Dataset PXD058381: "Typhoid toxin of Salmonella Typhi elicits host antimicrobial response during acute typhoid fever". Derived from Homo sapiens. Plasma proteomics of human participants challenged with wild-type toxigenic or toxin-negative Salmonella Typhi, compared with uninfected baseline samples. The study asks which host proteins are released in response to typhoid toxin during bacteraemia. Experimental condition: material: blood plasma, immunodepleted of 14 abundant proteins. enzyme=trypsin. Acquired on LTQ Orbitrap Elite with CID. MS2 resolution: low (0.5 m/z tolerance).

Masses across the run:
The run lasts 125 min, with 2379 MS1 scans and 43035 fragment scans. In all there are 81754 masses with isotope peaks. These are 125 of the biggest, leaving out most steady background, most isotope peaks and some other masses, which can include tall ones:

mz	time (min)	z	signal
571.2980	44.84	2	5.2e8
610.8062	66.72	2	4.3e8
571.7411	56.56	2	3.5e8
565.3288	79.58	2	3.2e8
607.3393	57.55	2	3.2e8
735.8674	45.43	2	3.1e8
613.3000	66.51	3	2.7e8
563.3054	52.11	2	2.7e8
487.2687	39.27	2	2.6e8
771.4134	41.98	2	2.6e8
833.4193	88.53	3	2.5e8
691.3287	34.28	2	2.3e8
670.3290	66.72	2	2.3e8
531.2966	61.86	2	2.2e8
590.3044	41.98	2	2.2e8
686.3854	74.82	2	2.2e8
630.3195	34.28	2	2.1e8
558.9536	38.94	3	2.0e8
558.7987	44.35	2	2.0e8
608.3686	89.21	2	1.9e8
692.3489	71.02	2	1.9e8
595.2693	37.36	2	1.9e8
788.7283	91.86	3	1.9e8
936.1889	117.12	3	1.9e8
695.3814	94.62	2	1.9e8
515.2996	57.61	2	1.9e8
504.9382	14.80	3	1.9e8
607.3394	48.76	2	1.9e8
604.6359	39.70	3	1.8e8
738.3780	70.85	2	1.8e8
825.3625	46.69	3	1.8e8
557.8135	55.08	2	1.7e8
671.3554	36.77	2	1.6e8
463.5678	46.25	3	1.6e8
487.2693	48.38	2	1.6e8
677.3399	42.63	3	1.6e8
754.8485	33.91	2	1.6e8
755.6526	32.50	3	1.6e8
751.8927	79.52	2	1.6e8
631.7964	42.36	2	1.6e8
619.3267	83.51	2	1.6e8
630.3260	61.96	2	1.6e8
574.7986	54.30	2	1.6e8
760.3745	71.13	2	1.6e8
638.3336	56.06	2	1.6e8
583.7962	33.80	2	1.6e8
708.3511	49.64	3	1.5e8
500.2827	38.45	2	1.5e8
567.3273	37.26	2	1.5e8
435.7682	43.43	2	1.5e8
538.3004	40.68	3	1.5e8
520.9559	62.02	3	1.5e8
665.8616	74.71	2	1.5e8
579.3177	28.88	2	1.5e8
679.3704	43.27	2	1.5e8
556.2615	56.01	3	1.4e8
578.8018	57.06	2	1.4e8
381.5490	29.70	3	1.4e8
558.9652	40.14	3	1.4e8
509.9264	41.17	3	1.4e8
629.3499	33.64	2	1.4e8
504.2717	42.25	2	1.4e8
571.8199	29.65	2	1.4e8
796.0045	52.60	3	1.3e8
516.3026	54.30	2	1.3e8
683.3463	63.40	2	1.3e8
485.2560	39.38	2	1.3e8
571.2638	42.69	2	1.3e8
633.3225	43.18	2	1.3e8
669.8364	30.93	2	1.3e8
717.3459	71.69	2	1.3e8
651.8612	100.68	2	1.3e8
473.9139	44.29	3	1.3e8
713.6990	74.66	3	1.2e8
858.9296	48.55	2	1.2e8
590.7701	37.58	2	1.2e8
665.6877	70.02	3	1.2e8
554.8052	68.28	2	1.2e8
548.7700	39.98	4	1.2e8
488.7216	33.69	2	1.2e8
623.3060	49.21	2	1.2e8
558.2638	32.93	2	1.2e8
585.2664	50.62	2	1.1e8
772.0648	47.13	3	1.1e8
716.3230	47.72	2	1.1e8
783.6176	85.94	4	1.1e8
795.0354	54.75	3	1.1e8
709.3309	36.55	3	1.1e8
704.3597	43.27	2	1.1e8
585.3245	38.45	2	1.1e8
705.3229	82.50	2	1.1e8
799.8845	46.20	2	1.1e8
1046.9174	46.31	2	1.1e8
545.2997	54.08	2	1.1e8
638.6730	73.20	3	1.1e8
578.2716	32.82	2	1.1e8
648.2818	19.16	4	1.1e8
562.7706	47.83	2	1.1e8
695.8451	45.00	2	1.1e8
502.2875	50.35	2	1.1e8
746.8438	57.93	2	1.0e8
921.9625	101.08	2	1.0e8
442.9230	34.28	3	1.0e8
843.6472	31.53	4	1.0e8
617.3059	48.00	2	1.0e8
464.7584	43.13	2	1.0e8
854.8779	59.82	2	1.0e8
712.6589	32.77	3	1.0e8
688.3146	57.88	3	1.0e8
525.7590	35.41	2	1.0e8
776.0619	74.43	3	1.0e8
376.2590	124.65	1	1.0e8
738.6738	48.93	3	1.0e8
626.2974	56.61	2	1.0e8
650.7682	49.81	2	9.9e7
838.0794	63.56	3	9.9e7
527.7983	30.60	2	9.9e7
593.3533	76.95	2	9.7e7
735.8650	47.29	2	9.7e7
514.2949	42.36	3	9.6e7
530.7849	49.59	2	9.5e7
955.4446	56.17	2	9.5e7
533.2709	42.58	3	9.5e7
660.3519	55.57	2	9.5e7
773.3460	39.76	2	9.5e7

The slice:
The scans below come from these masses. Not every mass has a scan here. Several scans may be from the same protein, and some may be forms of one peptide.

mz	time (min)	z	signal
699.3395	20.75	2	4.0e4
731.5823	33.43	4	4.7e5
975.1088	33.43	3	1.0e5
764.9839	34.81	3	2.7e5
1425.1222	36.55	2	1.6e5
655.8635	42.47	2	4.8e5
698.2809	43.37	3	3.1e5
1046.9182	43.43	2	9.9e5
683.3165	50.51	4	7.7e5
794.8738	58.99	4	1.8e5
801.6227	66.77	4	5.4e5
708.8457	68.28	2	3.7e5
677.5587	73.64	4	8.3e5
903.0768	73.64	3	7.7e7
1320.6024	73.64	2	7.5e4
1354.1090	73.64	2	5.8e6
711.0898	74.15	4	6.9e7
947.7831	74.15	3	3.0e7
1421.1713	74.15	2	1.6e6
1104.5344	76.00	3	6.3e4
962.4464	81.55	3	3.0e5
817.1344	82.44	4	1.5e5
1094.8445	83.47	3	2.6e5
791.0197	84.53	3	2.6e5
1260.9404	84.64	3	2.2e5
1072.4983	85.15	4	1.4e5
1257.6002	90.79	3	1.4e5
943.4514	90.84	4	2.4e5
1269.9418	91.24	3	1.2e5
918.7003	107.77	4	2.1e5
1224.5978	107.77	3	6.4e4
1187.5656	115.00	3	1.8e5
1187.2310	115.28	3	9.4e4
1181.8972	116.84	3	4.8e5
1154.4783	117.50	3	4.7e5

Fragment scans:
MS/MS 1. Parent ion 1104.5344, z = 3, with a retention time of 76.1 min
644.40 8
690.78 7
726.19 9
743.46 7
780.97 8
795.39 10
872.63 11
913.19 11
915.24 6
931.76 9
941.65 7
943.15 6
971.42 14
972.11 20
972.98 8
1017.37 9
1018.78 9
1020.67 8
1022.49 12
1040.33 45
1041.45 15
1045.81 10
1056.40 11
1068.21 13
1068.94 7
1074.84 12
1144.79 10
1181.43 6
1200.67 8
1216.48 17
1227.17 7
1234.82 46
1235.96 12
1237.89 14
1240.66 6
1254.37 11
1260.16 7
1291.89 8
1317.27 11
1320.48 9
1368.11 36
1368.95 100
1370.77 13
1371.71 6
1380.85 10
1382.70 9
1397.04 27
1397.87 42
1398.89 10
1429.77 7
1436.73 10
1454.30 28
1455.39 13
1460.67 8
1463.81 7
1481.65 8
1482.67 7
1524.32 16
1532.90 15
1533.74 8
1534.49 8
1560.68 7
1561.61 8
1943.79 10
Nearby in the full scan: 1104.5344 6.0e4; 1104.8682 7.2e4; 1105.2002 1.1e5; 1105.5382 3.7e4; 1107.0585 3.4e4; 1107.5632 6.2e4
Labelled peaks: y6 = 644.40; y8 = 872.63; y10 = 1074.84; y11 = 1237.89; y12 = 1397.87; y13 = 1560.68; y13++ = 780.97; y16++ = 943.15; y17++ = 971.42; y18++ = 1040.33; y21++ = 1234.82; y24++ = 1368.11; y25++ = 1397.04; y25+++ = 931.76; y28++ = 1532.90; y28+++ = 1022.49; b13 = 1370.77; y12-NH3 = 1380.85; b13 isotope = 1371.71; y13 isotope = 1561.61
ID: SC[Carbamidomethyl]SANGPGLYLIHGPNLYC[Carbamidomethyl]YSDVEKLNAAK
Posterior probability: 99%
Source protein: Hemopexin (HPX, P02790)

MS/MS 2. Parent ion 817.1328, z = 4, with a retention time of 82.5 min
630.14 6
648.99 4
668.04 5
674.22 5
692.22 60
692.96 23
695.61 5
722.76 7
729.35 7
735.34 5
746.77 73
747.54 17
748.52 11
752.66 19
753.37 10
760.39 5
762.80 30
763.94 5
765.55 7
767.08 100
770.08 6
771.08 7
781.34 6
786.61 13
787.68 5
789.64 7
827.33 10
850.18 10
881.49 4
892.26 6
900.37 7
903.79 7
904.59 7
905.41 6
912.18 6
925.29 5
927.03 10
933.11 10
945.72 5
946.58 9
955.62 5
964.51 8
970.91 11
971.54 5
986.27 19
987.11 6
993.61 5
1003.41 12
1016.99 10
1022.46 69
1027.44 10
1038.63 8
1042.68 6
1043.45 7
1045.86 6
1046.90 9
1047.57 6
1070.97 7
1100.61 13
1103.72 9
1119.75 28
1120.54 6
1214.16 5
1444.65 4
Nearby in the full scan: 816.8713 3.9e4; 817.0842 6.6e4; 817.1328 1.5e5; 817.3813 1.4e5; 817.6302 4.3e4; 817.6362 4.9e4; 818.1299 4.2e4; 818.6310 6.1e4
Labelled peaks: y7 = 900.37; y12 = 1444.65; y16++ = 986.27; y17++ = 1042.68; y18++ = 1070.97; y19++ = 1119.75; y19+++ = 746.77; y25+++ = 933.11; y28+++ = 1022.46; b16++ = 786.61
ID: SLGPNSC[Carbamidomethyl]SAN[Ammonia-loss]GPGLYLIHGPNLYC[Carbamidomethyl]YSDVEK
Posterior probability: 25%
Other contenders: SLGPN[Ammonia-loss]SC[Carbamidomethyl]SANGPGLYLIHGPNLYC[Carbamidomethyl]YSDVEK, probability 10%; something else, probability 65%
Source protein: Hemopexin (HPX, P02790), if the peptide is right

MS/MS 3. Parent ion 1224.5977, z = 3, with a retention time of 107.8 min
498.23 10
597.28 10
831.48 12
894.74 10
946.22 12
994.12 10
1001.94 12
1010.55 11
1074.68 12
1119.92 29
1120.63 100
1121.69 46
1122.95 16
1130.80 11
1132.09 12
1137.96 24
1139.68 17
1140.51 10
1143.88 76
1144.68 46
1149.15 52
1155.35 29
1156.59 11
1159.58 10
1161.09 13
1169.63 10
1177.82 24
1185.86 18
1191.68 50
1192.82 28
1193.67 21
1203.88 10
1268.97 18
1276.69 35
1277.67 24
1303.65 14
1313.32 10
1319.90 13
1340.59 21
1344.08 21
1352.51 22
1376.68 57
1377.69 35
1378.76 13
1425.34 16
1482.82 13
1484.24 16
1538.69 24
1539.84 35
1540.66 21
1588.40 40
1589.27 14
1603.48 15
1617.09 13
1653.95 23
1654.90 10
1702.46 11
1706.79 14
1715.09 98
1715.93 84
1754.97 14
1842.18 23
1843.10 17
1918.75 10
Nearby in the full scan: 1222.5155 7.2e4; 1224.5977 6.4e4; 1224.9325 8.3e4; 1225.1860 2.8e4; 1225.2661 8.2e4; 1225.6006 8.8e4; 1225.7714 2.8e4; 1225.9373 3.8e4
Labelled peaks: y4 = 498.23; y5 = 597.28; y10 = 1120.63; y11 = 1191.68; y13 = 1376.68; y14 = 1539.84; y15 = 1653.95; y16 = 1754.97; y29++ = 1715.09; y29+++ = 1143.88; b11 = 1352.51; b12 = 1538.69; b21++ = 1276.69; b24++ = 1425.34; y18-H2O++ = 994.12; b18-H2O++ = 1139.68; y10 isotope = 1121.69; y11 isotope = 1192.82; y13 isotope = 1377.69; y14 isotope = 1540.66; y15 isotope = 1654.90
ID: KDPKEYANQFMWEYSTNYGQAPLSLLVSYTK
Posterior probability: 99%
Source protein: Vitamin D-binding protein (GC, P02774)

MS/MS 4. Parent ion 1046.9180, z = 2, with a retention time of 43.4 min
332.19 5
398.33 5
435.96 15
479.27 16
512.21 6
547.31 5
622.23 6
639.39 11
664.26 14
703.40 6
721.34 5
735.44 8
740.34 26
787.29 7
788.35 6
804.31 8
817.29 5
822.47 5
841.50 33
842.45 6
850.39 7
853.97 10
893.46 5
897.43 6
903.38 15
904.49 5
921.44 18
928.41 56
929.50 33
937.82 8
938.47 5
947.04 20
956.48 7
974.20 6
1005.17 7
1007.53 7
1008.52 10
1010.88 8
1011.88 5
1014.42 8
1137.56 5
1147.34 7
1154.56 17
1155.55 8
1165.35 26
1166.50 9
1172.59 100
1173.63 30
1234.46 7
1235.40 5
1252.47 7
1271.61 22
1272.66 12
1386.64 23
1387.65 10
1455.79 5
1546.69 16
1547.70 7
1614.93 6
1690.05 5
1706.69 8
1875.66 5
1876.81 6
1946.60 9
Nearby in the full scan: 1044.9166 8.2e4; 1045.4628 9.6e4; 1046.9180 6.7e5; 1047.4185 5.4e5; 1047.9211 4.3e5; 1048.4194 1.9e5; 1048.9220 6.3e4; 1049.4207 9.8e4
Labelled peaks: y3 = 332.19; y4 = 479.27; y5 = 639.39; y6 = 740.34; y7 = 841.50; y8 = 928.41; y10 = 1172.59; y11 = 1271.61; y12 = 1386.64; y13 = 1546.69; y14 = 1706.69; y14++ = 853.97; y16++ = 947.04; b5 = 547.31; b7 = 822.47; b8 = 921.44; b10 = 1165.35; b11 = 1252.47; y5-NH3 = 622.23; y10-H2O = 1154.56; b7-H2O = 804.31; b8-H2O = 903.38; b10-H2O = 1147.34; b11-H2O = 1234.46; a8 = 893.46; a10 = 1137.56; y7 isotope = 842.45; b8-H2O isotope = 904.49; y8 isotope = 929.50; b10 isotope = 1166.50; y10 isotope = 1173.63; b11-H2O isotope = 1235.40; y11 isotope = 1272.66; y12 isotope = 1387.65; y13 isotope = 1547.70
ID: SLGEC[Carbamidomethyl]C[Carbamidomethyl]DVEDSTTC[Carbamidomethyl]FNAK
Posterior probability: 99%
Source protein: Vitamin D-binding protein (GC, P02774)

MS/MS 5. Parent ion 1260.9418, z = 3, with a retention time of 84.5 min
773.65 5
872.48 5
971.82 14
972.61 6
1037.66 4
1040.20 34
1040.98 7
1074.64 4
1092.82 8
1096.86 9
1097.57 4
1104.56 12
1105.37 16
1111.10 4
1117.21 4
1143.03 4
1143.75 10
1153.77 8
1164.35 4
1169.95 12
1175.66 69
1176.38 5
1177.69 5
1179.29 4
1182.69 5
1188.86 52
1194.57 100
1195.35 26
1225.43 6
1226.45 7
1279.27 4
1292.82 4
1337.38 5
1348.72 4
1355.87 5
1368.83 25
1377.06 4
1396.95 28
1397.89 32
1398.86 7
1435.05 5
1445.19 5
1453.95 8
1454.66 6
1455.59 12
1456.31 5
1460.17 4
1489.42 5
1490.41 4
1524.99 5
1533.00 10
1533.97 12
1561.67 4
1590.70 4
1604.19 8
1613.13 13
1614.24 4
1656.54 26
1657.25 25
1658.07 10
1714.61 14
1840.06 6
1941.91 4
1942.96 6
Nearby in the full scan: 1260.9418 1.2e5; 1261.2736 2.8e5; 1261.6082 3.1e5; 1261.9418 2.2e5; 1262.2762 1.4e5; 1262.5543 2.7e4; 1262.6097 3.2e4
Relative to scan 1, the neutral mass is about 469.22 Da heavier. The peaks in common include that scan's y8, y10, y17++, y18++ and y28++.
Labelled peaks: y8 = 872.48; y10 = 1074.64; y17 = 1942.96; y17++ = 971.82; y18++ = 1040.20; y19++ = 1096.86; y20++ = 1153.77; y24++ = 1368.83; y28++ = 1533.00; y29++ = 1613.13; y30++ = 1656.54; y32+++ = 1175.66; y33+++ = 1194.57; b22++ = 1111.10; b27++ = 1455.59; b33+++ = 1188.86
ID: SLGPNSC[Carbamidomethyl]SANGPGLYLIHGPN[Deamidated]LYC[Carbamidomethyl]YSDVEKLNAAK
Posterior probability: 55%
Other contenders: SLGPNSC[Carbamidomethyl]SAN[Deamidated]GPGLYLIHGPNLYC[Carbamidomethyl]YSDVEKLNAAK, probability 10%; something else, probability 35%
Source protein: Hemopexin (HPX, P02790), if the peptide is right

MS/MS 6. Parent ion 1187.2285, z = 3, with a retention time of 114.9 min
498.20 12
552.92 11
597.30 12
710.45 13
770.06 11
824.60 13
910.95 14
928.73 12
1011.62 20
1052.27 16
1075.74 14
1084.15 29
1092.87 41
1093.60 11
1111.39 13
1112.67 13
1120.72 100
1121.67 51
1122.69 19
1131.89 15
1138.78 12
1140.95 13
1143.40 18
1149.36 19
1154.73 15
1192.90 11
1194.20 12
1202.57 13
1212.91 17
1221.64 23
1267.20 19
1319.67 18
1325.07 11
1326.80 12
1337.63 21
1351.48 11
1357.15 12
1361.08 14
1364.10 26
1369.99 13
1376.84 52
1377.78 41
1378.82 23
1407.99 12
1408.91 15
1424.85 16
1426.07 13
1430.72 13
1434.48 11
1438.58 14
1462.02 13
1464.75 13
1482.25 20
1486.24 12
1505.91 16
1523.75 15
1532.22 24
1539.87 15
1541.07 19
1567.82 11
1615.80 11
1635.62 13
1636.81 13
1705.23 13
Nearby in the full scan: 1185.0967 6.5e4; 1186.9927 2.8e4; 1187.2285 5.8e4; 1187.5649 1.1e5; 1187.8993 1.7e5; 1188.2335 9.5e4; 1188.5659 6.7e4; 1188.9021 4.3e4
Relative to scan 3, the neutral mass is about 112.11 Da lighter. Shared peaks include that scan's y4, y5, y10, y13 and y14.
Labelled peaks: y4 = 498.20; y5 = 597.30; y6 = 710.45; y10 = 1120.72; y12 = 1319.67; y13 = 1376.84; y14 = 1539.87; b9 = 1093.60; b17++ = 1092.87; b25++ = 1482.25; y10 isotope = 1121.67; y13 isotope = 1377.78
ID: DPKEYANQFM[Oxidation]WEYSTNYGQAPLSLLVSYTK
Posterior probability: 90%
Source protein: Vitamin D-binding protein (GC, P02774)

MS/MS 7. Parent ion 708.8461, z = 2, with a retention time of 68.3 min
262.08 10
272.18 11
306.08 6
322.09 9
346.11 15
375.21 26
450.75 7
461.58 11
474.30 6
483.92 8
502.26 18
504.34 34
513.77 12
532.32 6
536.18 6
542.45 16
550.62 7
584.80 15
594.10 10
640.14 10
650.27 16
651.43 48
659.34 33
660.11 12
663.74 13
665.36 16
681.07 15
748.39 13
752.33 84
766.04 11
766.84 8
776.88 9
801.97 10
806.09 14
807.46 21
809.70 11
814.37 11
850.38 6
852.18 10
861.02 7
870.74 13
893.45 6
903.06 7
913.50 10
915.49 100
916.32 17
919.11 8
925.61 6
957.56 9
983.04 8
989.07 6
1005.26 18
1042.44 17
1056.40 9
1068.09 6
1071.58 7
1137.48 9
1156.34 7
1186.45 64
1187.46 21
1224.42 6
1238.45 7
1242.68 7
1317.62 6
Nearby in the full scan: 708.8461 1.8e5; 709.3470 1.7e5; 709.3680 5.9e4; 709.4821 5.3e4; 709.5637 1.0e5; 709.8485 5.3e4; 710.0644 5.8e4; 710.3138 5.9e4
Labelled peaks: y2 = 262.08; y3 = 375.21; y4 = 504.34; y5 = 651.43; y6 = 752.33; y7 = 915.49; y8 = 1071.58; y8++ = 536.18; y9 = 1186.45; y10 = 1317.62; y10++ = 659.34; b3 = 346.11; b4 = 502.26; b5 = 665.36; b7 = 913.50; b8 = 1042.44; b10 = 1242.68; y9-H2O++ = 584.80; b6-H2O = 748.39; b9-H2O = 1137.48; b10-H2O = 1224.42; a4 = 474.30; y7 isotope = 916.32; y9 isotope = 1187.46
ID: VMDK[Formyl]YTFELSR
Posterior probability: 90%
Source protein: Vitamin D-binding protein (GC, P02774)

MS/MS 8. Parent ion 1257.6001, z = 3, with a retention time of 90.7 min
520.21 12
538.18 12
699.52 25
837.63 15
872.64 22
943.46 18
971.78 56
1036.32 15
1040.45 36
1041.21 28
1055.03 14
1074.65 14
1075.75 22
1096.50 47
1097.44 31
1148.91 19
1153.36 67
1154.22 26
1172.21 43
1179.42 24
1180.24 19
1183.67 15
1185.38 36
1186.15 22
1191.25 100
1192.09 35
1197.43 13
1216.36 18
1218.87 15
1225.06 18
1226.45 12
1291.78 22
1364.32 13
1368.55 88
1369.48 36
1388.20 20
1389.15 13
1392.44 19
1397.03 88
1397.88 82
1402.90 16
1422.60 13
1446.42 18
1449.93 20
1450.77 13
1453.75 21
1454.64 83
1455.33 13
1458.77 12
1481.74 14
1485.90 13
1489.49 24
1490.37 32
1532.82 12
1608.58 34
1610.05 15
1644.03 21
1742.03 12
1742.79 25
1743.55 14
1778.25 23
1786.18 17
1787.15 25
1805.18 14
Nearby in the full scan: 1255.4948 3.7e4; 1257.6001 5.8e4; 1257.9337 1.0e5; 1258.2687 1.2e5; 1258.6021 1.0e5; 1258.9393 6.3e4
Against scan 1, this peptide measures about 459.20 Da heavier. Shared peaks include scan 1's y8, y10, y17++, y24++, y25++ and y28++.
Labelled peaks: y8 = 872.64; y10 = 1074.65; y12++ = 699.52; y14++ = 837.63; y17++ = 971.78; y19++ = 1096.50; y20++ = 1153.36; y24++ = 1368.55; y25++ = 1397.03; y26++ = 1453.75; y27++ = 1489.49; y28++ = 1532.82; y29++ = 1608.58; y32+++ = 1172.21; y33++ = 1786.18; y33+++ = 1191.25; b11 = 1036.32; b26++ = 1392.44; b32++ = 1742.03; b33+++ = 1185.38; b6-H2O or y10++ = 538.18; y18++ or b21-H2O++ = 1040.45
ID: SLGPNSC[Trioxidation]SANGPGLYLIHGPNLYC[Carbamidomethyl]YSDVEKLNAAK
Posterior probability: 85%
Other contenders: something else, probability 15%
Source protein: Hemopexin (HPX, P02790)

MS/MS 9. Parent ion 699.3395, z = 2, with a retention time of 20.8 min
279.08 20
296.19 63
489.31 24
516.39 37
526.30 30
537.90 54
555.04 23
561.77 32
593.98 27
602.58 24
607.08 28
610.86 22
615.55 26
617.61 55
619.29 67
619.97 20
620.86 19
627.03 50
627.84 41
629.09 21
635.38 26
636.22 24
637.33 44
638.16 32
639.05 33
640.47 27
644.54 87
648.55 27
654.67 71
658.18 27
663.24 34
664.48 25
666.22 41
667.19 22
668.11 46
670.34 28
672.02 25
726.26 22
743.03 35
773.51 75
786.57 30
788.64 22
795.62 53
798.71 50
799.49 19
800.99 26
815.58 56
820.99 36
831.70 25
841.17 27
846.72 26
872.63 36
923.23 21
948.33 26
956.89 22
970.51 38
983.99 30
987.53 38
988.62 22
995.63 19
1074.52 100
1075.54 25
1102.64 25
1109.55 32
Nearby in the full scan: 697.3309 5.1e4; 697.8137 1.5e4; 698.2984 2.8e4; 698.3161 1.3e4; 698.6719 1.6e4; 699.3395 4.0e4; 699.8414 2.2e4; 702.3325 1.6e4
Relative to scan 1, this peptide measures about 1913.92 Da lighter. Recurring here: scan 1's y6, y8 and y10.
Labelled peaks: y5 = 516.39; y6 = 644.54; y7 = 773.51; y8 = 872.63; y9 = 987.53; y10 = 1074.52; y10++ = 537.90; y11++ = 619.29; b4 = 526.30; b8 = 995.63; b9 = 1109.55; a2 = 296.19; y9 isotope = 988.62; y10 isotope = 1075.54
ID: C[Carbamidomethyl]YSDVEKLNAAK
Posterior probability: 99%
Source protein: Hemopexin (HPX, P02790)

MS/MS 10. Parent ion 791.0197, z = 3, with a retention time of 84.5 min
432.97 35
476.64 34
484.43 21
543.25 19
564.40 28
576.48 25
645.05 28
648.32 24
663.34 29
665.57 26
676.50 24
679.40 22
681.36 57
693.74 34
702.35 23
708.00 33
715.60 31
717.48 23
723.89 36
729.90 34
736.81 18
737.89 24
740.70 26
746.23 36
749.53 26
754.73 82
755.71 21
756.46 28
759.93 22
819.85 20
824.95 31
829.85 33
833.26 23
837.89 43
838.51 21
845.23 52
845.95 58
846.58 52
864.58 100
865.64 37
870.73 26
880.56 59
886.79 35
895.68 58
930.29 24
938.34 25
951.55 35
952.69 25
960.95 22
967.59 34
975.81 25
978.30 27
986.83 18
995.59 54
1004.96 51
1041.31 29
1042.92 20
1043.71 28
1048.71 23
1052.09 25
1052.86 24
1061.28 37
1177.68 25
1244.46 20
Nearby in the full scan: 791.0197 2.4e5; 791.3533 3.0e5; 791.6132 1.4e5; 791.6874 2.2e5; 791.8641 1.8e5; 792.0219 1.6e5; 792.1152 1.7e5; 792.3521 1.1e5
Labelled peaks: y7 = 880.56; y8 = 967.59; y15++ = 845.95; y16++ = 895.68; y17++ = 960.95; y19++ = 1061.28; b6 = 681.36; b14++ = 746.23; y6-H2O = 749.53; b6-H2O = 663.34; b5-H2O or b10-H2O++ = 564.40; y12++ or b13-H2O++ = 693.74
ID: SYLSMVGSC[Carbamidomethyl]C[Carbamidomethyl]TSASP[Oxidation]TVC[Carbamidomethyl]FLK
Posterior probability: 25%
Other contenders: something else, probability 75%
Source protein: Vitamin D-binding protein (GC, P02774), if the peptide is right

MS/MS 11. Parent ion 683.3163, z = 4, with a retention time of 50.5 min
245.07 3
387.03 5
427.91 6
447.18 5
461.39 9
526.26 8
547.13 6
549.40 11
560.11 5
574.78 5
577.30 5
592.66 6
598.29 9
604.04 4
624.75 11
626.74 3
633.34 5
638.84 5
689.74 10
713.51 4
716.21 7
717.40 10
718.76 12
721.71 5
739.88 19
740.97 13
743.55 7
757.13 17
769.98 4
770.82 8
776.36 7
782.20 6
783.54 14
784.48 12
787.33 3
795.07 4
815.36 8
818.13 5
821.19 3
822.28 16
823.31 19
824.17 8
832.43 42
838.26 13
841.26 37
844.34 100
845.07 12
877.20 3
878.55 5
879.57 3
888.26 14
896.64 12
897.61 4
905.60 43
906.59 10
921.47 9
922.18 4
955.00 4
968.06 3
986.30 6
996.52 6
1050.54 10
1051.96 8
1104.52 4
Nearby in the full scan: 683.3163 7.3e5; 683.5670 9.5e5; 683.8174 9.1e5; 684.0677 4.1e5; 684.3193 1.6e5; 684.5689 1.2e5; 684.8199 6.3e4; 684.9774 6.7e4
Against scan 4, the neutral mass is about 637.41 Da heavier. Shared peaks include scan 4's b5, b7 and b8.
Labelled peaks: y5 = 598.29; y8++ = 427.91; y12++ = 689.74; y13++ = 739.88; y15++ = 841.26; y16++ = 905.60; y17++ = 955.00; y22+++ = 844.34; b5 = 547.13; b7 = 822.28; b8 = 921.47; b8++ = 461.39; b9 = 1050.54; y16-H2O++ = 896.64; b13-H2O++ = 718.76; y7 or y14++ = 783.54; y15-H2O++ or y15-NH3++ = 832.43
ID: SLGEC[Carbamidomethyl]C[Carbamidomethyl]DVEDSTTC[Carbamidomethyl]FN[Deamidated]AKGPLLKK
Posterior probability: 75%
Other contenders: something else, probability 25%
Source protein: Vitamin D-binding protein (GC, P02774), if the peptide is right

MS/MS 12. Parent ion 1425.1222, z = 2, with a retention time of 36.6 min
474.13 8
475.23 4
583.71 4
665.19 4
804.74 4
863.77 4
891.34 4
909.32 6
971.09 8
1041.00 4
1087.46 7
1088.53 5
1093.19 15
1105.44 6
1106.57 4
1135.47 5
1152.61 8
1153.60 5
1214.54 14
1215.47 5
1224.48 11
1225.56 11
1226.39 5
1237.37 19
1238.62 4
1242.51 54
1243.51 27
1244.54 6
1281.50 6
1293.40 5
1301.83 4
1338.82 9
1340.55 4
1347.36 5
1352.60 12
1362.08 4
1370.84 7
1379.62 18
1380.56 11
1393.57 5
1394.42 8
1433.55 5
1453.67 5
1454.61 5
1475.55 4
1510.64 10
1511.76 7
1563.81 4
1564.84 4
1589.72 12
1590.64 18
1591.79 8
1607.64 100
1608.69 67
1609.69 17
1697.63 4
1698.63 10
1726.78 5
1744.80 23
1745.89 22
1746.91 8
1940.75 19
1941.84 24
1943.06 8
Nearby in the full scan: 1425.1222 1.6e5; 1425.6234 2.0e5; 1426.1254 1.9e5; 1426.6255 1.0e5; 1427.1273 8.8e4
Labelled peaks: y4 = 474.13; y9 = 1152.61; y10 = 1281.50; y11 = 1352.60; y12 = 1453.67; y13 = 1510.64; y14 = 1607.64; y15 = 1744.80; y17 = 1940.75; y17++ = 971.09; y19++ = 1093.19; y22++ = 1237.37; b6 = 665.19; b8 = 909.32; b10 = 1105.44; b11 = 1242.51; b16 = 1697.63; y9-NH3 = 1135.47; y14-H2O = 1589.72; y14-NH3 = 1590.64; y15-H2O = 1726.78; b8-H2O = 891.34; b10-H2O = 1087.46; b11-H2O = 1224.48; b11-NH3 = 1225.56; b13-NH3 = 1379.62; a11 = 1214.54; b10 isotope = 1106.57; y9 isotope = 1153.60; b11-NH3 isotope = 1226.39; b11 isotope = 1243.51; b13-NH3 isotope = 1380.56; y12 isotope = 1454.61; y13 isotope = 1511.76; y14-NH3 isotope = 1591.79; y14 isotope = 1608.69; y15 isotope = 1745.89; y17 isotope = 1941.84
ID: SC[Carbamidomethyl]ESNSPFPVHPGTAEC[Carbamidomethyl]C[Carbamidomethyl]TKEGLER
Posterior probability: 99%
Source protein: Vitamin D-binding protein (GC, P02774)

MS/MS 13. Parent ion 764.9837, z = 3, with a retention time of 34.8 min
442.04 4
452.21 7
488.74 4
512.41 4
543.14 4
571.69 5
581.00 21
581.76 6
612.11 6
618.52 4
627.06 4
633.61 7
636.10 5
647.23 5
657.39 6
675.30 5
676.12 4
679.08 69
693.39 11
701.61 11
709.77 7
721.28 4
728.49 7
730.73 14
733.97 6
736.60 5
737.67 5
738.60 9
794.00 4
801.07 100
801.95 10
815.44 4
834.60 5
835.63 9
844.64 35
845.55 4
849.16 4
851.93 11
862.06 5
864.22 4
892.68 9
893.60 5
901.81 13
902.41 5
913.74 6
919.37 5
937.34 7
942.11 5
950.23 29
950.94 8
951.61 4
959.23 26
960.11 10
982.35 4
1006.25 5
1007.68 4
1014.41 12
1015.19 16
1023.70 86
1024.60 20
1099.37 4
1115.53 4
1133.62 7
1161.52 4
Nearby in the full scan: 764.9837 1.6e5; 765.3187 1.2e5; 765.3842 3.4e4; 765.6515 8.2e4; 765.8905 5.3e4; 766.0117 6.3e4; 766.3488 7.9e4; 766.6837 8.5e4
Labelled peaks: y10++ = 581.00; y12++ = 679.08; y14++ = 801.07; y15++ = 844.64; y16++ = 901.81; b6 = 693.39; b8 = 937.34; b10 = 1133.62; y15-H2O++ = 835.63; y16-H2O++ = 892.68; y9 or b18++ = 1023.70
ID: [Formyl]-SC[Carbamidomethyl]ESNSPFPVHPGTAEC[Carbamidomethyl]C[Carbamidomethyl]TK
Posterior probability: 25%
Other contenders: SC[Carbamidomethyl]ES[Formyl]NSPFPVHPGTAEC[Carbamidomethyl]C[Carbamidomethyl]TK, probability 10%; something else, probability 65%
Source protein: Vitamin D-binding protein (GC, P02774), if the peptide is right

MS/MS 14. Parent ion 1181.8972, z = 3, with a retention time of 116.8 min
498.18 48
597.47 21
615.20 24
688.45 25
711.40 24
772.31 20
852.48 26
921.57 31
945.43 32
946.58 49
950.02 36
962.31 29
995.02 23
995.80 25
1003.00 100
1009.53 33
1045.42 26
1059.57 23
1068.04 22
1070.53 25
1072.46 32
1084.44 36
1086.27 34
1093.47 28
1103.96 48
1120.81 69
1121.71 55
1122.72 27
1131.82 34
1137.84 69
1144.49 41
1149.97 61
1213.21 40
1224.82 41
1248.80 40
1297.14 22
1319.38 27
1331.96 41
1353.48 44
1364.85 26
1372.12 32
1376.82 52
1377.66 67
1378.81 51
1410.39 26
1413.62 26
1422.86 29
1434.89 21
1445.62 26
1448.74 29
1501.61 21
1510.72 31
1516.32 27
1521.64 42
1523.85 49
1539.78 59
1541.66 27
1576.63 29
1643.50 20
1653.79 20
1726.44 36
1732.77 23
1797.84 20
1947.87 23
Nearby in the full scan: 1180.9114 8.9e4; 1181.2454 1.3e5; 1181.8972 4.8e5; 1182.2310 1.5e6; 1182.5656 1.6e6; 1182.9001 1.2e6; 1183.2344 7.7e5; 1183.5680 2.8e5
Against scan 6, this peptide measures about 15.99 Da lighter. The peaks in common include that scan's b9, y4, y5, y10 and y13. Moved by the same mass, divided by the ion's charge: that scan's b17++ to 1084.44.
Labelled peaks: y4 = 498.18; y5 = 597.47; y10 = 1120.81; y13 = 1376.82; y15 = 1653.79; y17++ = 921.57; y19++ = 1068.04; b8 = 946.58; b9 = 1093.47; b10 = 1224.82; b17++ = 1084.44; b26++ = 1523.85; b16++ or y18++ = 1003.00; b12 or y14 = 1539.78; y10 isotope = 1121.71
ID: DPKEYANQFMWEYSTNYGQAPLSLLVSYTK
Posterior probability: 90%
Source protein: Vitamin D-binding protein (GC, P02774)

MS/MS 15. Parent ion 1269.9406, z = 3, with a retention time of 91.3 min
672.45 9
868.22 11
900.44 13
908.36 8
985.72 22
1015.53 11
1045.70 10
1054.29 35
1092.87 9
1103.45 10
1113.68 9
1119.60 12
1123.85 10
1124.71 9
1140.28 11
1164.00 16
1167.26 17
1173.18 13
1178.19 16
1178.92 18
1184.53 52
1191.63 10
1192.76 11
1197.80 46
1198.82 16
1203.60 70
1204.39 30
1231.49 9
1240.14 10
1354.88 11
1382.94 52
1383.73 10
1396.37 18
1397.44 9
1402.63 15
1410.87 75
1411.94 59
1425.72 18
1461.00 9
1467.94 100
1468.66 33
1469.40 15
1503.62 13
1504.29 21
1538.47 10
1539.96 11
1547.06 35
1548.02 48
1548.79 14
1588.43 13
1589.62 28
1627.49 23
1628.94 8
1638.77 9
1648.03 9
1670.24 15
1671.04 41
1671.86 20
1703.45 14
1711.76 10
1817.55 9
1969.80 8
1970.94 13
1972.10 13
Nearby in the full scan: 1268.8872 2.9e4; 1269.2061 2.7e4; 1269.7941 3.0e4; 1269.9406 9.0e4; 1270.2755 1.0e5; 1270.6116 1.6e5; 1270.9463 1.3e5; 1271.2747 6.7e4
Compared with scan 8, this peptide measures about 37.02 Da heavier. Shifted by that mass, divided by the ion's charge: scan 8's b33+++ to 1197.80, y32+++ to 1184.53, y33+++ to 1203.60.
Labelled peaks: y6 = 672.45; y8 = 900.44; y9 = 1015.53; y12 = 1425.72; y17 = 1969.80; y17++ = 985.72; y20++ = 1167.26; y25++ = 1410.87; y26++ = 1467.94; y27++ = 1503.62; y28++ = 1547.06; y30++ = 1670.24; y32+++ = 1184.53; y33+++ = 1203.60; b28++ = 1504.29; b31++ = 1703.45; b33+++ = 1197.80; y18++ or b21++ = 1054.29
ID: SLGPNSC[Carbamidomethyl]SANGPGLYLIHGPNLYC[Carbamidomethyl]YSDVEK[Formyl]LNAAK
Posterior probability: 75%
Other contenders: SLGPNSC[Carbamidomethyl]SANGPGLYLIHGPNLYC[Carbamidomethyl]YS[Formyl]DVEKLNAAK, probability 5%; something else, probability 20%
Source protein: Hemopexin (HPX, P02790)

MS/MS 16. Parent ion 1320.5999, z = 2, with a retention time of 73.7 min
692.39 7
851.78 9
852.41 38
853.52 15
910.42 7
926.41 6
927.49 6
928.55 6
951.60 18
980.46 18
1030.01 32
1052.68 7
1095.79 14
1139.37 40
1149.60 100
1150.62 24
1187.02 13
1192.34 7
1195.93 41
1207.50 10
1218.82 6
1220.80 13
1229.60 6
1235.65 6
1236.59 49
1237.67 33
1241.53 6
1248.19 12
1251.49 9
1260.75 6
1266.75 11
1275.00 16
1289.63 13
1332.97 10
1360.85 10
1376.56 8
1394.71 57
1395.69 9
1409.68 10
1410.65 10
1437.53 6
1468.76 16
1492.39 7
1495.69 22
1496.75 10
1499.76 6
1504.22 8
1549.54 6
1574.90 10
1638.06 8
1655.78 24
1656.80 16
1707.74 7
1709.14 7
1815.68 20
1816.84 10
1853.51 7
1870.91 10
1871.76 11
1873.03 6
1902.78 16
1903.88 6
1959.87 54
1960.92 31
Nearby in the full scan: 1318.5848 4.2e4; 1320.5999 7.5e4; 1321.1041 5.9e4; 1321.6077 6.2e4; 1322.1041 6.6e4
Labelled peaks: y5 = 692.39; y6 = 852.41; y7 = 951.60; y8 = 1052.68; y9 = 1149.60; y10 = 1236.59; y12 = 1394.71; y13 = 1495.69; y14 = 1655.78; y15 = 1815.68; y16 = 1902.78; y17 = 1959.87; y17++ = 980.46; y18++ = 1030.01; y19++ = 1095.79; y20++ = 1139.37; y21++ = 1195.93; y11-H2O = 1289.63; y6 isotope = 853.52; y9 isotope = 1150.62; y10 isotope = 1237.67; y12 isotope = 1395.69; y13 isotope = 1496.75; y14 isotope = 1656.80; y15 isotope = 1816.84; y16 isotope = 1903.88; y17 isotope = 1960.92
ID: SYLSMVGSC[Carbamidomethyl]C[Carbamidomethyl]TSASPTVC[Carbamidomethyl]FLKER
Posterior probability: 99%
Source protein: Vitamin D-binding protein (GC, P02774)

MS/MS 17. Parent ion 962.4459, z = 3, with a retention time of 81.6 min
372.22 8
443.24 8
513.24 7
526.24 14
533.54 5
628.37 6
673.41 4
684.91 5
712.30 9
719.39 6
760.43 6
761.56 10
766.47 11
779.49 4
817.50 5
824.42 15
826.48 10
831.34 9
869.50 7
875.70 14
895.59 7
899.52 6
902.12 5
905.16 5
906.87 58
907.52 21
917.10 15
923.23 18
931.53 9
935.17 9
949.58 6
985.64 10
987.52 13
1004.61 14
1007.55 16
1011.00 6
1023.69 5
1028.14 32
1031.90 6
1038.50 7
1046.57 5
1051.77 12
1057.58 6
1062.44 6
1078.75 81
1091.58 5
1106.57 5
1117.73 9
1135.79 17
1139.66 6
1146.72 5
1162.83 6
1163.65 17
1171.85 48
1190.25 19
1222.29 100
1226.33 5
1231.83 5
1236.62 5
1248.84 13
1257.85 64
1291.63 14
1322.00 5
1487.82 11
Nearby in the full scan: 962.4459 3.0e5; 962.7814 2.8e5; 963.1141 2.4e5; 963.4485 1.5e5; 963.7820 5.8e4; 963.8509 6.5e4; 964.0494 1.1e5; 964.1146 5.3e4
Labelled peaks: y7 = 824.42; y9 = 1038.50; y15++ = 906.87; y17++ = 1028.14; y18++ = 1078.75; y19++ = 1171.85; y20++ = 1222.29; y21++ = 1257.85; b4 = 372.22; b5 = 443.24; b8 = 831.34; y21-H2O++ = 1248.84; b6-H2O = 526.24; b7-H2O = 712.30
ID: [Formyl]-SGAQATWTELPWPHEKVDGALC[Carbamidomethyl]M[Oxidation]EK
Posterior probability: 25%
Other contenders: S[Formyl]GAQATWTELPWPHEKVDGALC[Carbamidomethyl]M[Oxidation]EK, probability 5%; something else, probability 70%
Source protein: Hemopexin (HPX, P02790), if the peptide is right

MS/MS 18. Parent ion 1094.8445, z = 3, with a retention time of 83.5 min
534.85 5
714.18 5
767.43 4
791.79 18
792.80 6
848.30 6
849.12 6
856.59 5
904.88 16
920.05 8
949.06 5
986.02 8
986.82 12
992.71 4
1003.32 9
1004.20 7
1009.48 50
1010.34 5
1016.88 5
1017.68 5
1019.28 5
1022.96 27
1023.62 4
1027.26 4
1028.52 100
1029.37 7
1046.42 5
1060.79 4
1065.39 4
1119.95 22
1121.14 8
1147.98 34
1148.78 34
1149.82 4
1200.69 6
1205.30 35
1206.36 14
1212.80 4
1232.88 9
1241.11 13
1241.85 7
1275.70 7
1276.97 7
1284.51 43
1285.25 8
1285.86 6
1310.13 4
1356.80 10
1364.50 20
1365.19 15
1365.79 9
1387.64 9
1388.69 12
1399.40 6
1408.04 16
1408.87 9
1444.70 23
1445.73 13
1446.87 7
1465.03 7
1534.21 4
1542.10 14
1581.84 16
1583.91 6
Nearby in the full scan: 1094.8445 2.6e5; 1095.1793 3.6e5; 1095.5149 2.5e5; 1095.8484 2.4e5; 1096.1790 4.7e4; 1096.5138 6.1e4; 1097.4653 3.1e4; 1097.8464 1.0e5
Against scan 8, this peptide measures about 488.27 Da lighter. Moved by the same mass, divided by the ion's charge: that scan's y29++ to 1364.50 (y24++ here), y32+++ to 1009.48 (y27+++ here), y33++ to 1542.10 (y28++ here), y33+++ to 1028.52 (y28+++ here).
Labelled peaks: y11 = 1387.64; y12 = 1444.70; y13 = 1581.84; y13++ = 791.79; y15++ = 904.88; y16++ = 986.02; y19++ = 1119.95; y20++ = 1147.98; y21++ = 1205.30; y23++ = 1284.51; y24++ = 1364.50; y25++ = 1408.04; y27+++ = 1009.48; y28++ = 1542.10; y28+++ = 1028.52; b18++ = 920.05; y8-NH3 = 1046.42; y12 isotope = 1445.73
ID: SLGPNSC[Carbamidomethyl]SANGPGLYLIHGPNLYC[Carbamidomethyl]YSDVEK
Posterior probability: 90%
Source protein: Hemopexin (HPX, P02790)

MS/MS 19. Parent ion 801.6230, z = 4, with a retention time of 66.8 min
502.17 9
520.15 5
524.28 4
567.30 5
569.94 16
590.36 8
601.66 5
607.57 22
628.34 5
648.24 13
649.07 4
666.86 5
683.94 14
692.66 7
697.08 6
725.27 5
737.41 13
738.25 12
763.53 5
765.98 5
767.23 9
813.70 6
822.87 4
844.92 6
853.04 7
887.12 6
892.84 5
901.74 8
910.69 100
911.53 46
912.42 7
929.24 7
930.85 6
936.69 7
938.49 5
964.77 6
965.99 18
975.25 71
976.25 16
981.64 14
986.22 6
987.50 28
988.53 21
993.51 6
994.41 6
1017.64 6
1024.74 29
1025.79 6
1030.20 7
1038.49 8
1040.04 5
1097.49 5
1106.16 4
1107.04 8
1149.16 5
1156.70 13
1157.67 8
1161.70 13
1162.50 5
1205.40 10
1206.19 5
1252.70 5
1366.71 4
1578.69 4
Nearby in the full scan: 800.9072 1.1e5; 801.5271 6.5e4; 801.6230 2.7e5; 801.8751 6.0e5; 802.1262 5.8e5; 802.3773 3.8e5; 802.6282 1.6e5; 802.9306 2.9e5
Labelled peaks: y15++ = 910.69; y15+++ = 607.57; y16++ = 975.25; y17++ = 1024.74; y18++ = 1106.16; y20++ = 1205.40; b5 = 648.24; b8 = 993.51; b10++ = 628.34; b24+++ = 987.50; y16-H2O++ = 965.99; b4-NH3 = 502.17; y15-H2O++ or y15-NH3++ = 901.74; y19++ or b9 = 1156.70; b5 isotope = 649.07
ID: [Formyl]-HQPQEFPTYVEPTNDEIC[Carbamidomethyl]EAFRKDPK
Posterior probability: 30%
Other contenders: something else, probability 70%
Source protein: Vitamin D-binding protein (GC, P02774), if the peptide is right

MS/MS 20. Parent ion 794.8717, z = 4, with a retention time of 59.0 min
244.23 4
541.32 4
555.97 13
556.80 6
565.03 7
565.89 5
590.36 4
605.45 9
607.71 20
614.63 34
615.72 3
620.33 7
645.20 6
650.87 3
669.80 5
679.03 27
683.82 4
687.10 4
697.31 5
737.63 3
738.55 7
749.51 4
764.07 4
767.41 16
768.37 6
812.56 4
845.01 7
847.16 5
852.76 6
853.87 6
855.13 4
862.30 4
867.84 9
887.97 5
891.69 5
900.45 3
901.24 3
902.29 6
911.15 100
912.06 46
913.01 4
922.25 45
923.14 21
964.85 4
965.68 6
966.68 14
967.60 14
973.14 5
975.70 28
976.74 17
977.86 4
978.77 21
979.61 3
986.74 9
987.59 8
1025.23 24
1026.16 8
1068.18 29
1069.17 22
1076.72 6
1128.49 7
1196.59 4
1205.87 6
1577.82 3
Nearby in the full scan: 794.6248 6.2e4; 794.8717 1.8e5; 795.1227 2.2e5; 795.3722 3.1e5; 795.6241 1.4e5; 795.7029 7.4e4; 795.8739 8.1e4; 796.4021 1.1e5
Labelled peaks: y15++ = 911.15; y15+++ = 607.71; y16++ = 975.70; y17++ = 1025.23; y17+++ = 683.82; y20++ = 1205.87; b5 = 620.33; b6 = 767.41; b9 = 1128.49; b10++ = 614.63; b11++ = 679.03; b24+++ = 978.77; y16-H2O++ = 966.68; y20-H2O++ = 1196.59; b9-H2O++ = 555.97; b10-H2O++ = 605.45; b6 isotope = 768.37
ID: HQPQEFPTYVEPTN[Deamidated]DEIC[Carbamidomethyl]EAFRKDPK
Posterior probability: 20%
Other contenders: HQPQEFPTYVEPTNDEIC[Carbamidomethyl]EAFR[Deamidated]KDPK, probability 15%; something else, probability 65%
Source protein: Vitamin D-binding protein (GC, P02774), if the peptide is right

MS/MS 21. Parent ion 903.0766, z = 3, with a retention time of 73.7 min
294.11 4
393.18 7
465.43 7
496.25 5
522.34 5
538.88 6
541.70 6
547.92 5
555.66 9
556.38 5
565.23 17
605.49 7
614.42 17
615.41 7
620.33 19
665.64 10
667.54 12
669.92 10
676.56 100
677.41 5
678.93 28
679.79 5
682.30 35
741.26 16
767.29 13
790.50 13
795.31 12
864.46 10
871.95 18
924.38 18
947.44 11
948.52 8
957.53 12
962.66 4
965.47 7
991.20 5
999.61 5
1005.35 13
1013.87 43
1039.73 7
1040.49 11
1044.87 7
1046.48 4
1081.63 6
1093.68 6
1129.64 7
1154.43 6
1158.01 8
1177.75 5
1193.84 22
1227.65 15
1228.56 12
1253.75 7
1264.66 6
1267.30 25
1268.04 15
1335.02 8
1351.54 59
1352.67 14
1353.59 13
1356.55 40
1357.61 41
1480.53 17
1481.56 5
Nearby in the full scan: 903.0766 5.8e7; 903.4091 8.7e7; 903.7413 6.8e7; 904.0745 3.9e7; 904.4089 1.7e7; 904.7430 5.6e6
Labelled peaks: y3 = 393.18; y4 = 522.34; y5 = 682.30; y6 = 795.31; y7 = 924.38; y11 = 1351.54; y11++ = 676.56; y12 = 1480.53; y12++ = 741.26; y13++ = 790.50; y14++ = 871.95; b5 = 620.33; b6 = 767.29; b7 = 864.46; b8 = 965.47; b9++ = 565.23; b10 = 1227.65; b10++ = 614.42; b11 = 1356.55; b11++ = 678.93; b17++ = 1013.87; b18++ = 1093.68; b19++ = 1158.01; b20++ = 1193.84; b21++ = 1267.30; b8-H2O = 947.44; b11-H2O++ = 669.92; b8-H2O isotope = 948.52; b10 isotope = 1228.56; y11 isotope = 1352.67; b11 isotope = 1357.61; y12 isotope = 1481.56
ID: HQPQEFPTYVEPTNDEIC[Carbamidomethyl]EAFR
Posterior probability: 99%
Source protein: Vitamin D-binding protein (GC, P02774)

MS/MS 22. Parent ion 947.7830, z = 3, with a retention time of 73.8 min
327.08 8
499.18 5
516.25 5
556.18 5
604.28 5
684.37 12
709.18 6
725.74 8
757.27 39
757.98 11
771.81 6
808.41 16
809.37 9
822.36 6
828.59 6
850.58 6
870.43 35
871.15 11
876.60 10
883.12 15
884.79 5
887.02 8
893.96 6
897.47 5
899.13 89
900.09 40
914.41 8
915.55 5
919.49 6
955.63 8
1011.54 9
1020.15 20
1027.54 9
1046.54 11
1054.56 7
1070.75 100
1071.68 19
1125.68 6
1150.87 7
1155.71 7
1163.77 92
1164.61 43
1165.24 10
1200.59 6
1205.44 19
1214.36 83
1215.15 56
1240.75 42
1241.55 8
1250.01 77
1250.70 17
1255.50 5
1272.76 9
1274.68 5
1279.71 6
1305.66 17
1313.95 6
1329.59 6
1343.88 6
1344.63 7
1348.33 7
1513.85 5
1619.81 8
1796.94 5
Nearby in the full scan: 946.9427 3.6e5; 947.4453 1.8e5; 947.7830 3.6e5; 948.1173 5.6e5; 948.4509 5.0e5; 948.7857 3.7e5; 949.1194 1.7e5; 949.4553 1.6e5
Labelled peaks: y7 = 808.41; y11 = 1279.71; y12++ = 709.18; y13 = 1513.85; y13++ = 757.27; y14++ = 850.58; y15 = 1796.94; y15++ = 899.13; y16++ = 955.63; y17++ = 1020.15; y18++ = 1070.75; y19++ = 1163.77; y20++ = 1214.36; y21++ = 1250.01; y22++ = 1313.95; b6 = 516.25; b24++ = 1348.33; y21-H2O++ = 1240.75; b4-NH3 = 327.08; b6-NH3 = 499.18; b7-H2O = 684.37; b9-H2O = 914.41; b10-H2O = 1027.54; b23-H2O++ = 1274.68; y20-H2O++ or y20-NH3++ = 1205.44; y7 isotope = 809.37; b9-H2O isotope = 915.55
ID: SGAQATWTELPWPHEKVDGALC[Carbamidomethyl]MEK
Posterior probability: 99%
Source protein: Hemopexin (HPX, P02790)

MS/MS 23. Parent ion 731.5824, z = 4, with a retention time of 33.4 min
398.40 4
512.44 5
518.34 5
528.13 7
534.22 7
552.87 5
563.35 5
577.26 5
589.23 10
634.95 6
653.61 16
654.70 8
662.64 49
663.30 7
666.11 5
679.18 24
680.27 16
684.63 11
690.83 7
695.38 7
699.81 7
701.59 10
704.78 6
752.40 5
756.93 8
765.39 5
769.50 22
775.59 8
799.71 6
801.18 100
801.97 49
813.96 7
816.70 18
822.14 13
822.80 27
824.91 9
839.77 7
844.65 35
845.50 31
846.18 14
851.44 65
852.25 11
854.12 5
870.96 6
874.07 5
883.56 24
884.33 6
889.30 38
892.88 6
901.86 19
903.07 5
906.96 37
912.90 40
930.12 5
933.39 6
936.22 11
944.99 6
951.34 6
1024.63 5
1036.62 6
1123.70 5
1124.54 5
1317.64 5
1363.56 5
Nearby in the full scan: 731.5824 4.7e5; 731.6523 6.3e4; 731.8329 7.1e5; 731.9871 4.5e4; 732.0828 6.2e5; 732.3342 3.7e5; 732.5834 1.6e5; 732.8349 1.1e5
Labelled peaks: y13++ = 752.40; y14++ = 801.18; y15++ = 844.65; y16++ = 901.86; y17++ = 944.99; y22+++ = 822.14; y25+++ = 912.90; b10++ = 518.34; b13++ = 662.64; y5-H2O or y12++ = 679.18
ID: TSALSAKSC[Carbamidomethyl]ESNSPFPVHPGTAEC[Carbamidomethyl]C[Carbamidomethyl]TK
Posterior probability: 90%
Source protein: Vitamin D-binding protein (GC, P02774)

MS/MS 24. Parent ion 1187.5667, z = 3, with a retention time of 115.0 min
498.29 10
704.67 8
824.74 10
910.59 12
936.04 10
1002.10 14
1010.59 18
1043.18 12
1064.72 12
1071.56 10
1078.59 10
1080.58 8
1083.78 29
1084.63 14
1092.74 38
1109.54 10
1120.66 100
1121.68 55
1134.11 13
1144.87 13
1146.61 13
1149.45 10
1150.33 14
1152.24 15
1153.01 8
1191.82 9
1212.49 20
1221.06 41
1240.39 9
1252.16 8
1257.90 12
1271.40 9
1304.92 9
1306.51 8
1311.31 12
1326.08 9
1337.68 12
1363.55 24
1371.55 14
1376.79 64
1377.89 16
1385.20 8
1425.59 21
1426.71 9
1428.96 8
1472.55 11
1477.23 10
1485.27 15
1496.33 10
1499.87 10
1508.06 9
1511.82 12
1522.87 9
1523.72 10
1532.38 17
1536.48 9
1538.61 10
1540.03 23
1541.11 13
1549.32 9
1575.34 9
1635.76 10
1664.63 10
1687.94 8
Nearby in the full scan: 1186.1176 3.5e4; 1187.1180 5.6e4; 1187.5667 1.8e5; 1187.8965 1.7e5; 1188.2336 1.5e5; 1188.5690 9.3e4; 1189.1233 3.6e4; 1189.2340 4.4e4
Labelled peaks: y4 = 498.29; y8 = 910.59; y10 = 1120.66; y11 = 1191.82; y13 = 1376.79; y14 = 1540.03; y23++ = 1371.55; y24++ = 1428.96; b10 = 1240.39; b17++ = 1092.74; b22++ = 1326.08; b24++ = 1425.59; b27++ = 1575.34; b12-NH3 = 1538.61; b16-H2O++ = 1002.10; y14-NH3 or b26-H2O++ = 1522.87; y10 isotope = 1121.68; y13 isotope = 1377.89; y14 isotope = 1541.11
ID: DPKEYANQFM[Oxidation]WEYSTNYGQAPLSLLVSYTK as its M+1 isotope
Posterior probability: 60%
Other contenders: DP[Oxidation]KEYANQFMWEYSTNYGQAPLSLLVSYTK as its M+1 isotope, probability 15%; DPKEYANQFMW[Oxidation]EYSTNYGQAPLSLLVSYTK as its M+1 isotope, probability 10%; something else, probability 15%
Source protein: Vitamin D-binding protein (GC, P02774)

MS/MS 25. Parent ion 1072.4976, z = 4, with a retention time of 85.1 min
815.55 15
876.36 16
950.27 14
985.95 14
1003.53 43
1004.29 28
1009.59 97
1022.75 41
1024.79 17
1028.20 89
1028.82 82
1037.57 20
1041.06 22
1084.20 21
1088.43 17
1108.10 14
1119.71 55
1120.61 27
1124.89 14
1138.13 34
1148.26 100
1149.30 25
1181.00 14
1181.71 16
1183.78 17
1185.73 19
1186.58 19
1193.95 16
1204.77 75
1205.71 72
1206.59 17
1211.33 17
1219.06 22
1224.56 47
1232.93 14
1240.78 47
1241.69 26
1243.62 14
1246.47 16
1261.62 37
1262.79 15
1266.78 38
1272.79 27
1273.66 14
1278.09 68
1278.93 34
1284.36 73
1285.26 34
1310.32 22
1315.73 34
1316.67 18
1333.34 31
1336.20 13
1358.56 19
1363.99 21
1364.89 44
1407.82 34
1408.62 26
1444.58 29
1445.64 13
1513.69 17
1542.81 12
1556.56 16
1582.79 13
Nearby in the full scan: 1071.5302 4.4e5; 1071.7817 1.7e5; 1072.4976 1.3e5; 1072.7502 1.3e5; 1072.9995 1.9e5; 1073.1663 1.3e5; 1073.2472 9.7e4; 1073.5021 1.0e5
Labelled peaks: y12 = 1444.58; y19++ = 1119.71; y20++ = 1148.26; y22++ = 1240.78; y23++ = 1284.36; y24++ = 1363.99; y25++ = 1407.82; y27++ = 1513.69; y28+++ = 1028.20; y33+++ = 1224.56; b8 = 876.36; b12 = 1261.62; b13 = 1358.56; b20++ = 1024.79; b12-H2O = 1243.62; b11 or y21++ = 1204.77; b12 isotope = 1262.79; y12 isotope = 1445.64
ID: VDGALC[Carbamidomethyl]MEKSLGPNSC[Carbamidomethyl]SANGPGLYLIHGPNLYC[Carbamidomethyl]YSDVEK as its M+1 isotope
Posterior probability: 55%
Other contenders: VDGALC[Carbamidomethyl]MEKSLGPNSC[Carbamidomethyl]SAN[Deamidated]GPGLYLIHGPNLYC[Carbamidomethyl]YSDVEK, probability 25%; something else, probability 20%
Source protein: Hemopexin (HPX, P02790), if the peptide is right

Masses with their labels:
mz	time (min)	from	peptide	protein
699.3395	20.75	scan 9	C[Carbamidomethyl]YSDVEKLNAAK	HPX
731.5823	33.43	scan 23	TSALSAKSC[Carbamidomethyl]ESNSPFPVHPGTAEC[Carbamidomethyl]C[Carbamidomethyl]TK	GC
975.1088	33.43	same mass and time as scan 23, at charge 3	TSALSAKSC[Carbamidomethyl]ESNSPFPVHPGTAEC[Carbamidomethyl]C[Carbamidomethyl]TK	GC
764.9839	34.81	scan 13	[Formyl]-SC[Carbamidomethyl]ESNSPFPVHPGTAEC[Carbamidomethyl]C[Carbamidomethyl]TK (only a guess)	GC, if the peptide is right
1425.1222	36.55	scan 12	SC[Carbamidomethyl]ESNSPFPVHPGTAEC[Carbamidomethyl]C[Carbamidomethyl]TKEGLER	GC
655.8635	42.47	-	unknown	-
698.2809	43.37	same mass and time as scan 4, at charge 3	SLGEC[Carbamidomethyl]C[Carbamidomethyl]DVEDSTTC[Carbamidomethyl]FNAK	GC
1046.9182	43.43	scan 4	SLGEC[Carbamidomethyl]C[Carbamidomethyl]DVEDSTTC[Carbamidomethyl]FNAK	GC
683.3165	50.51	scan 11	SLGEC[Carbamidomethyl]C[Carbamidomethyl]DVEDSTTC[Carbamidomethyl]FN[Deamidated]AKGPLLKK (uncertain)	GC, if the peptide is right
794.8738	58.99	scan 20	HQPQEFPTYVEPTN[Deamidated]DEIC[Carbamidomethyl]EAFRKDPK (only a guess)	GC, if the peptide is right
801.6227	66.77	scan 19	[Formyl]-HQPQEFPTYVEPTNDEIC[Carbamidomethyl]EAFRKDPK (only a guess)	GC, if the peptide is right
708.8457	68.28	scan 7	VMDK[Formyl]YTFELSR	GC
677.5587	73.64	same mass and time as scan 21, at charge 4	HQPQEFPTYVEPTNDEIC[Carbamidomethyl]EAFR	GC
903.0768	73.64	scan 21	HQPQEFPTYVEPTNDEIC[Carbamidomethyl]EAFR	GC
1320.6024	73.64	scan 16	SYLSMVGSC[Carbamidomethyl]C[Carbamidomethyl]TSASPTVC[Carbamidomethyl]FLKER	GC
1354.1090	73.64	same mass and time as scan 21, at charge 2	HQPQEFPTYVEPTNDEIC[Carbamidomethyl]EAFR	GC
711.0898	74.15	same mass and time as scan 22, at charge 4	SGAQATWTELPWPHEKVDGALC[Carbamidomethyl]MEK	HPX
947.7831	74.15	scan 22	SGAQATWTELPWPHEKVDGALC[Carbamidomethyl]MEK	HPX
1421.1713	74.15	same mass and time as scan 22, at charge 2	SGAQATWTELPWPHEKVDGALC[Carbamidomethyl]MEK	HPX
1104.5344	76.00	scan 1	SC[Carbamidomethyl]SANGPGLYLIHGPNLYC[Carbamidomethyl]YSDVEKLNAAK	HPX
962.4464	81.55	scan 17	[Formyl]-SGAQATWTELPWPHEKVDGALC[Carbamidomethyl]M[Oxidation]EK (only a guess)	HPX, if the peptide is right
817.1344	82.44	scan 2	SLGPNSC[Carbamidomethyl]SAN[Ammonia-loss]GPGLYLIHGPNLYC[Carbamidomethyl]YSDVEK (only a guess)	HPX, if the peptide is right
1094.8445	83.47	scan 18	SLGPNSC[Carbamidomethyl]SANGPGLYLIHGPNLYC[Carbamidomethyl]YSDVEK	HPX
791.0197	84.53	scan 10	SYLSMVGSC[Carbamidomethyl]C[Carbamidomethyl]TSASP[Oxidation]TVC[Carbamidomethyl]FLK (only a guess)	GC, if the peptide is right
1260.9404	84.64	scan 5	SLGPNSC[Carbamidomethyl]SANGPGLYLIHGPN[Deamidated]LYC[Carbamidomethyl]YSDVEKLNAAK (uncertain)	HPX, if the peptide is right
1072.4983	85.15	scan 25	VDGALC[Carbamidomethyl]MEKSLGPNSC[Carbamidomethyl]SANGPGLYLIHGPNLYC[Carbamidomethyl]YSDVEK as its M+1 isotope (uncertain)	HPX, if the peptide is right
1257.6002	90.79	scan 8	SLGPNSC[Trioxidation]SANGPGLYLIHGPNLYC[Carbamidomethyl]YSDVEKLNAAK	HPX
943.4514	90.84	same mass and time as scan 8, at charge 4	SLGPNSC[Trioxidation]SANGPGLYLIHGPNLYC[Carbamidomethyl]YSDVEKLNAAK	HPX
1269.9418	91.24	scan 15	SLGPNSC[Carbamidomethyl]SANGPGLYLIHGPNLYC[Carbamidomethyl]YSDVEK[Formyl]LNAAK (site uncertain)	HPX
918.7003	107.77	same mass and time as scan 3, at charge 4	KDPKEYANQFMWEYSTNYGQAPLSLLVSYTK	GC
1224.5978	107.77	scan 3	KDPKEYANQFMWEYSTNYGQAPLSLLVSYTK	GC
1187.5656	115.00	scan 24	DPKEYANQFM[Oxidation]WEYSTNYGQAPLSLLVSYTK as its M+1 isotope (site uncertain)	GC
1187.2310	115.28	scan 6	DPKEYANQFM[Oxidation]WEYSTNYGQAPLSLLVSYTK	GC
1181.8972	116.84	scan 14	DPKEYANQFMWEYSTNYGQAPLSLLVSYTK	GC
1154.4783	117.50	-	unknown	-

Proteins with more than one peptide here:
- Scans 1, 8, 9, 15, 18 and 22: 5 peptides of Hemopexin (HPX, P02790). These scans cover residues 387-446 of its 462 residues. Scans 2, 5, 17 and 25 may belong here too.
- Scans 3, 4, 6, 7, 12, 14, 16, 21, 23 and 24: 8 peptides of Vitamin D-binding protein (GC, P02774). These scans cover residues 88-119, 128-203, 342-352 and 371-388 of its 474 residues. Scans 10, 11, 13, 19 and 20 may belong here too.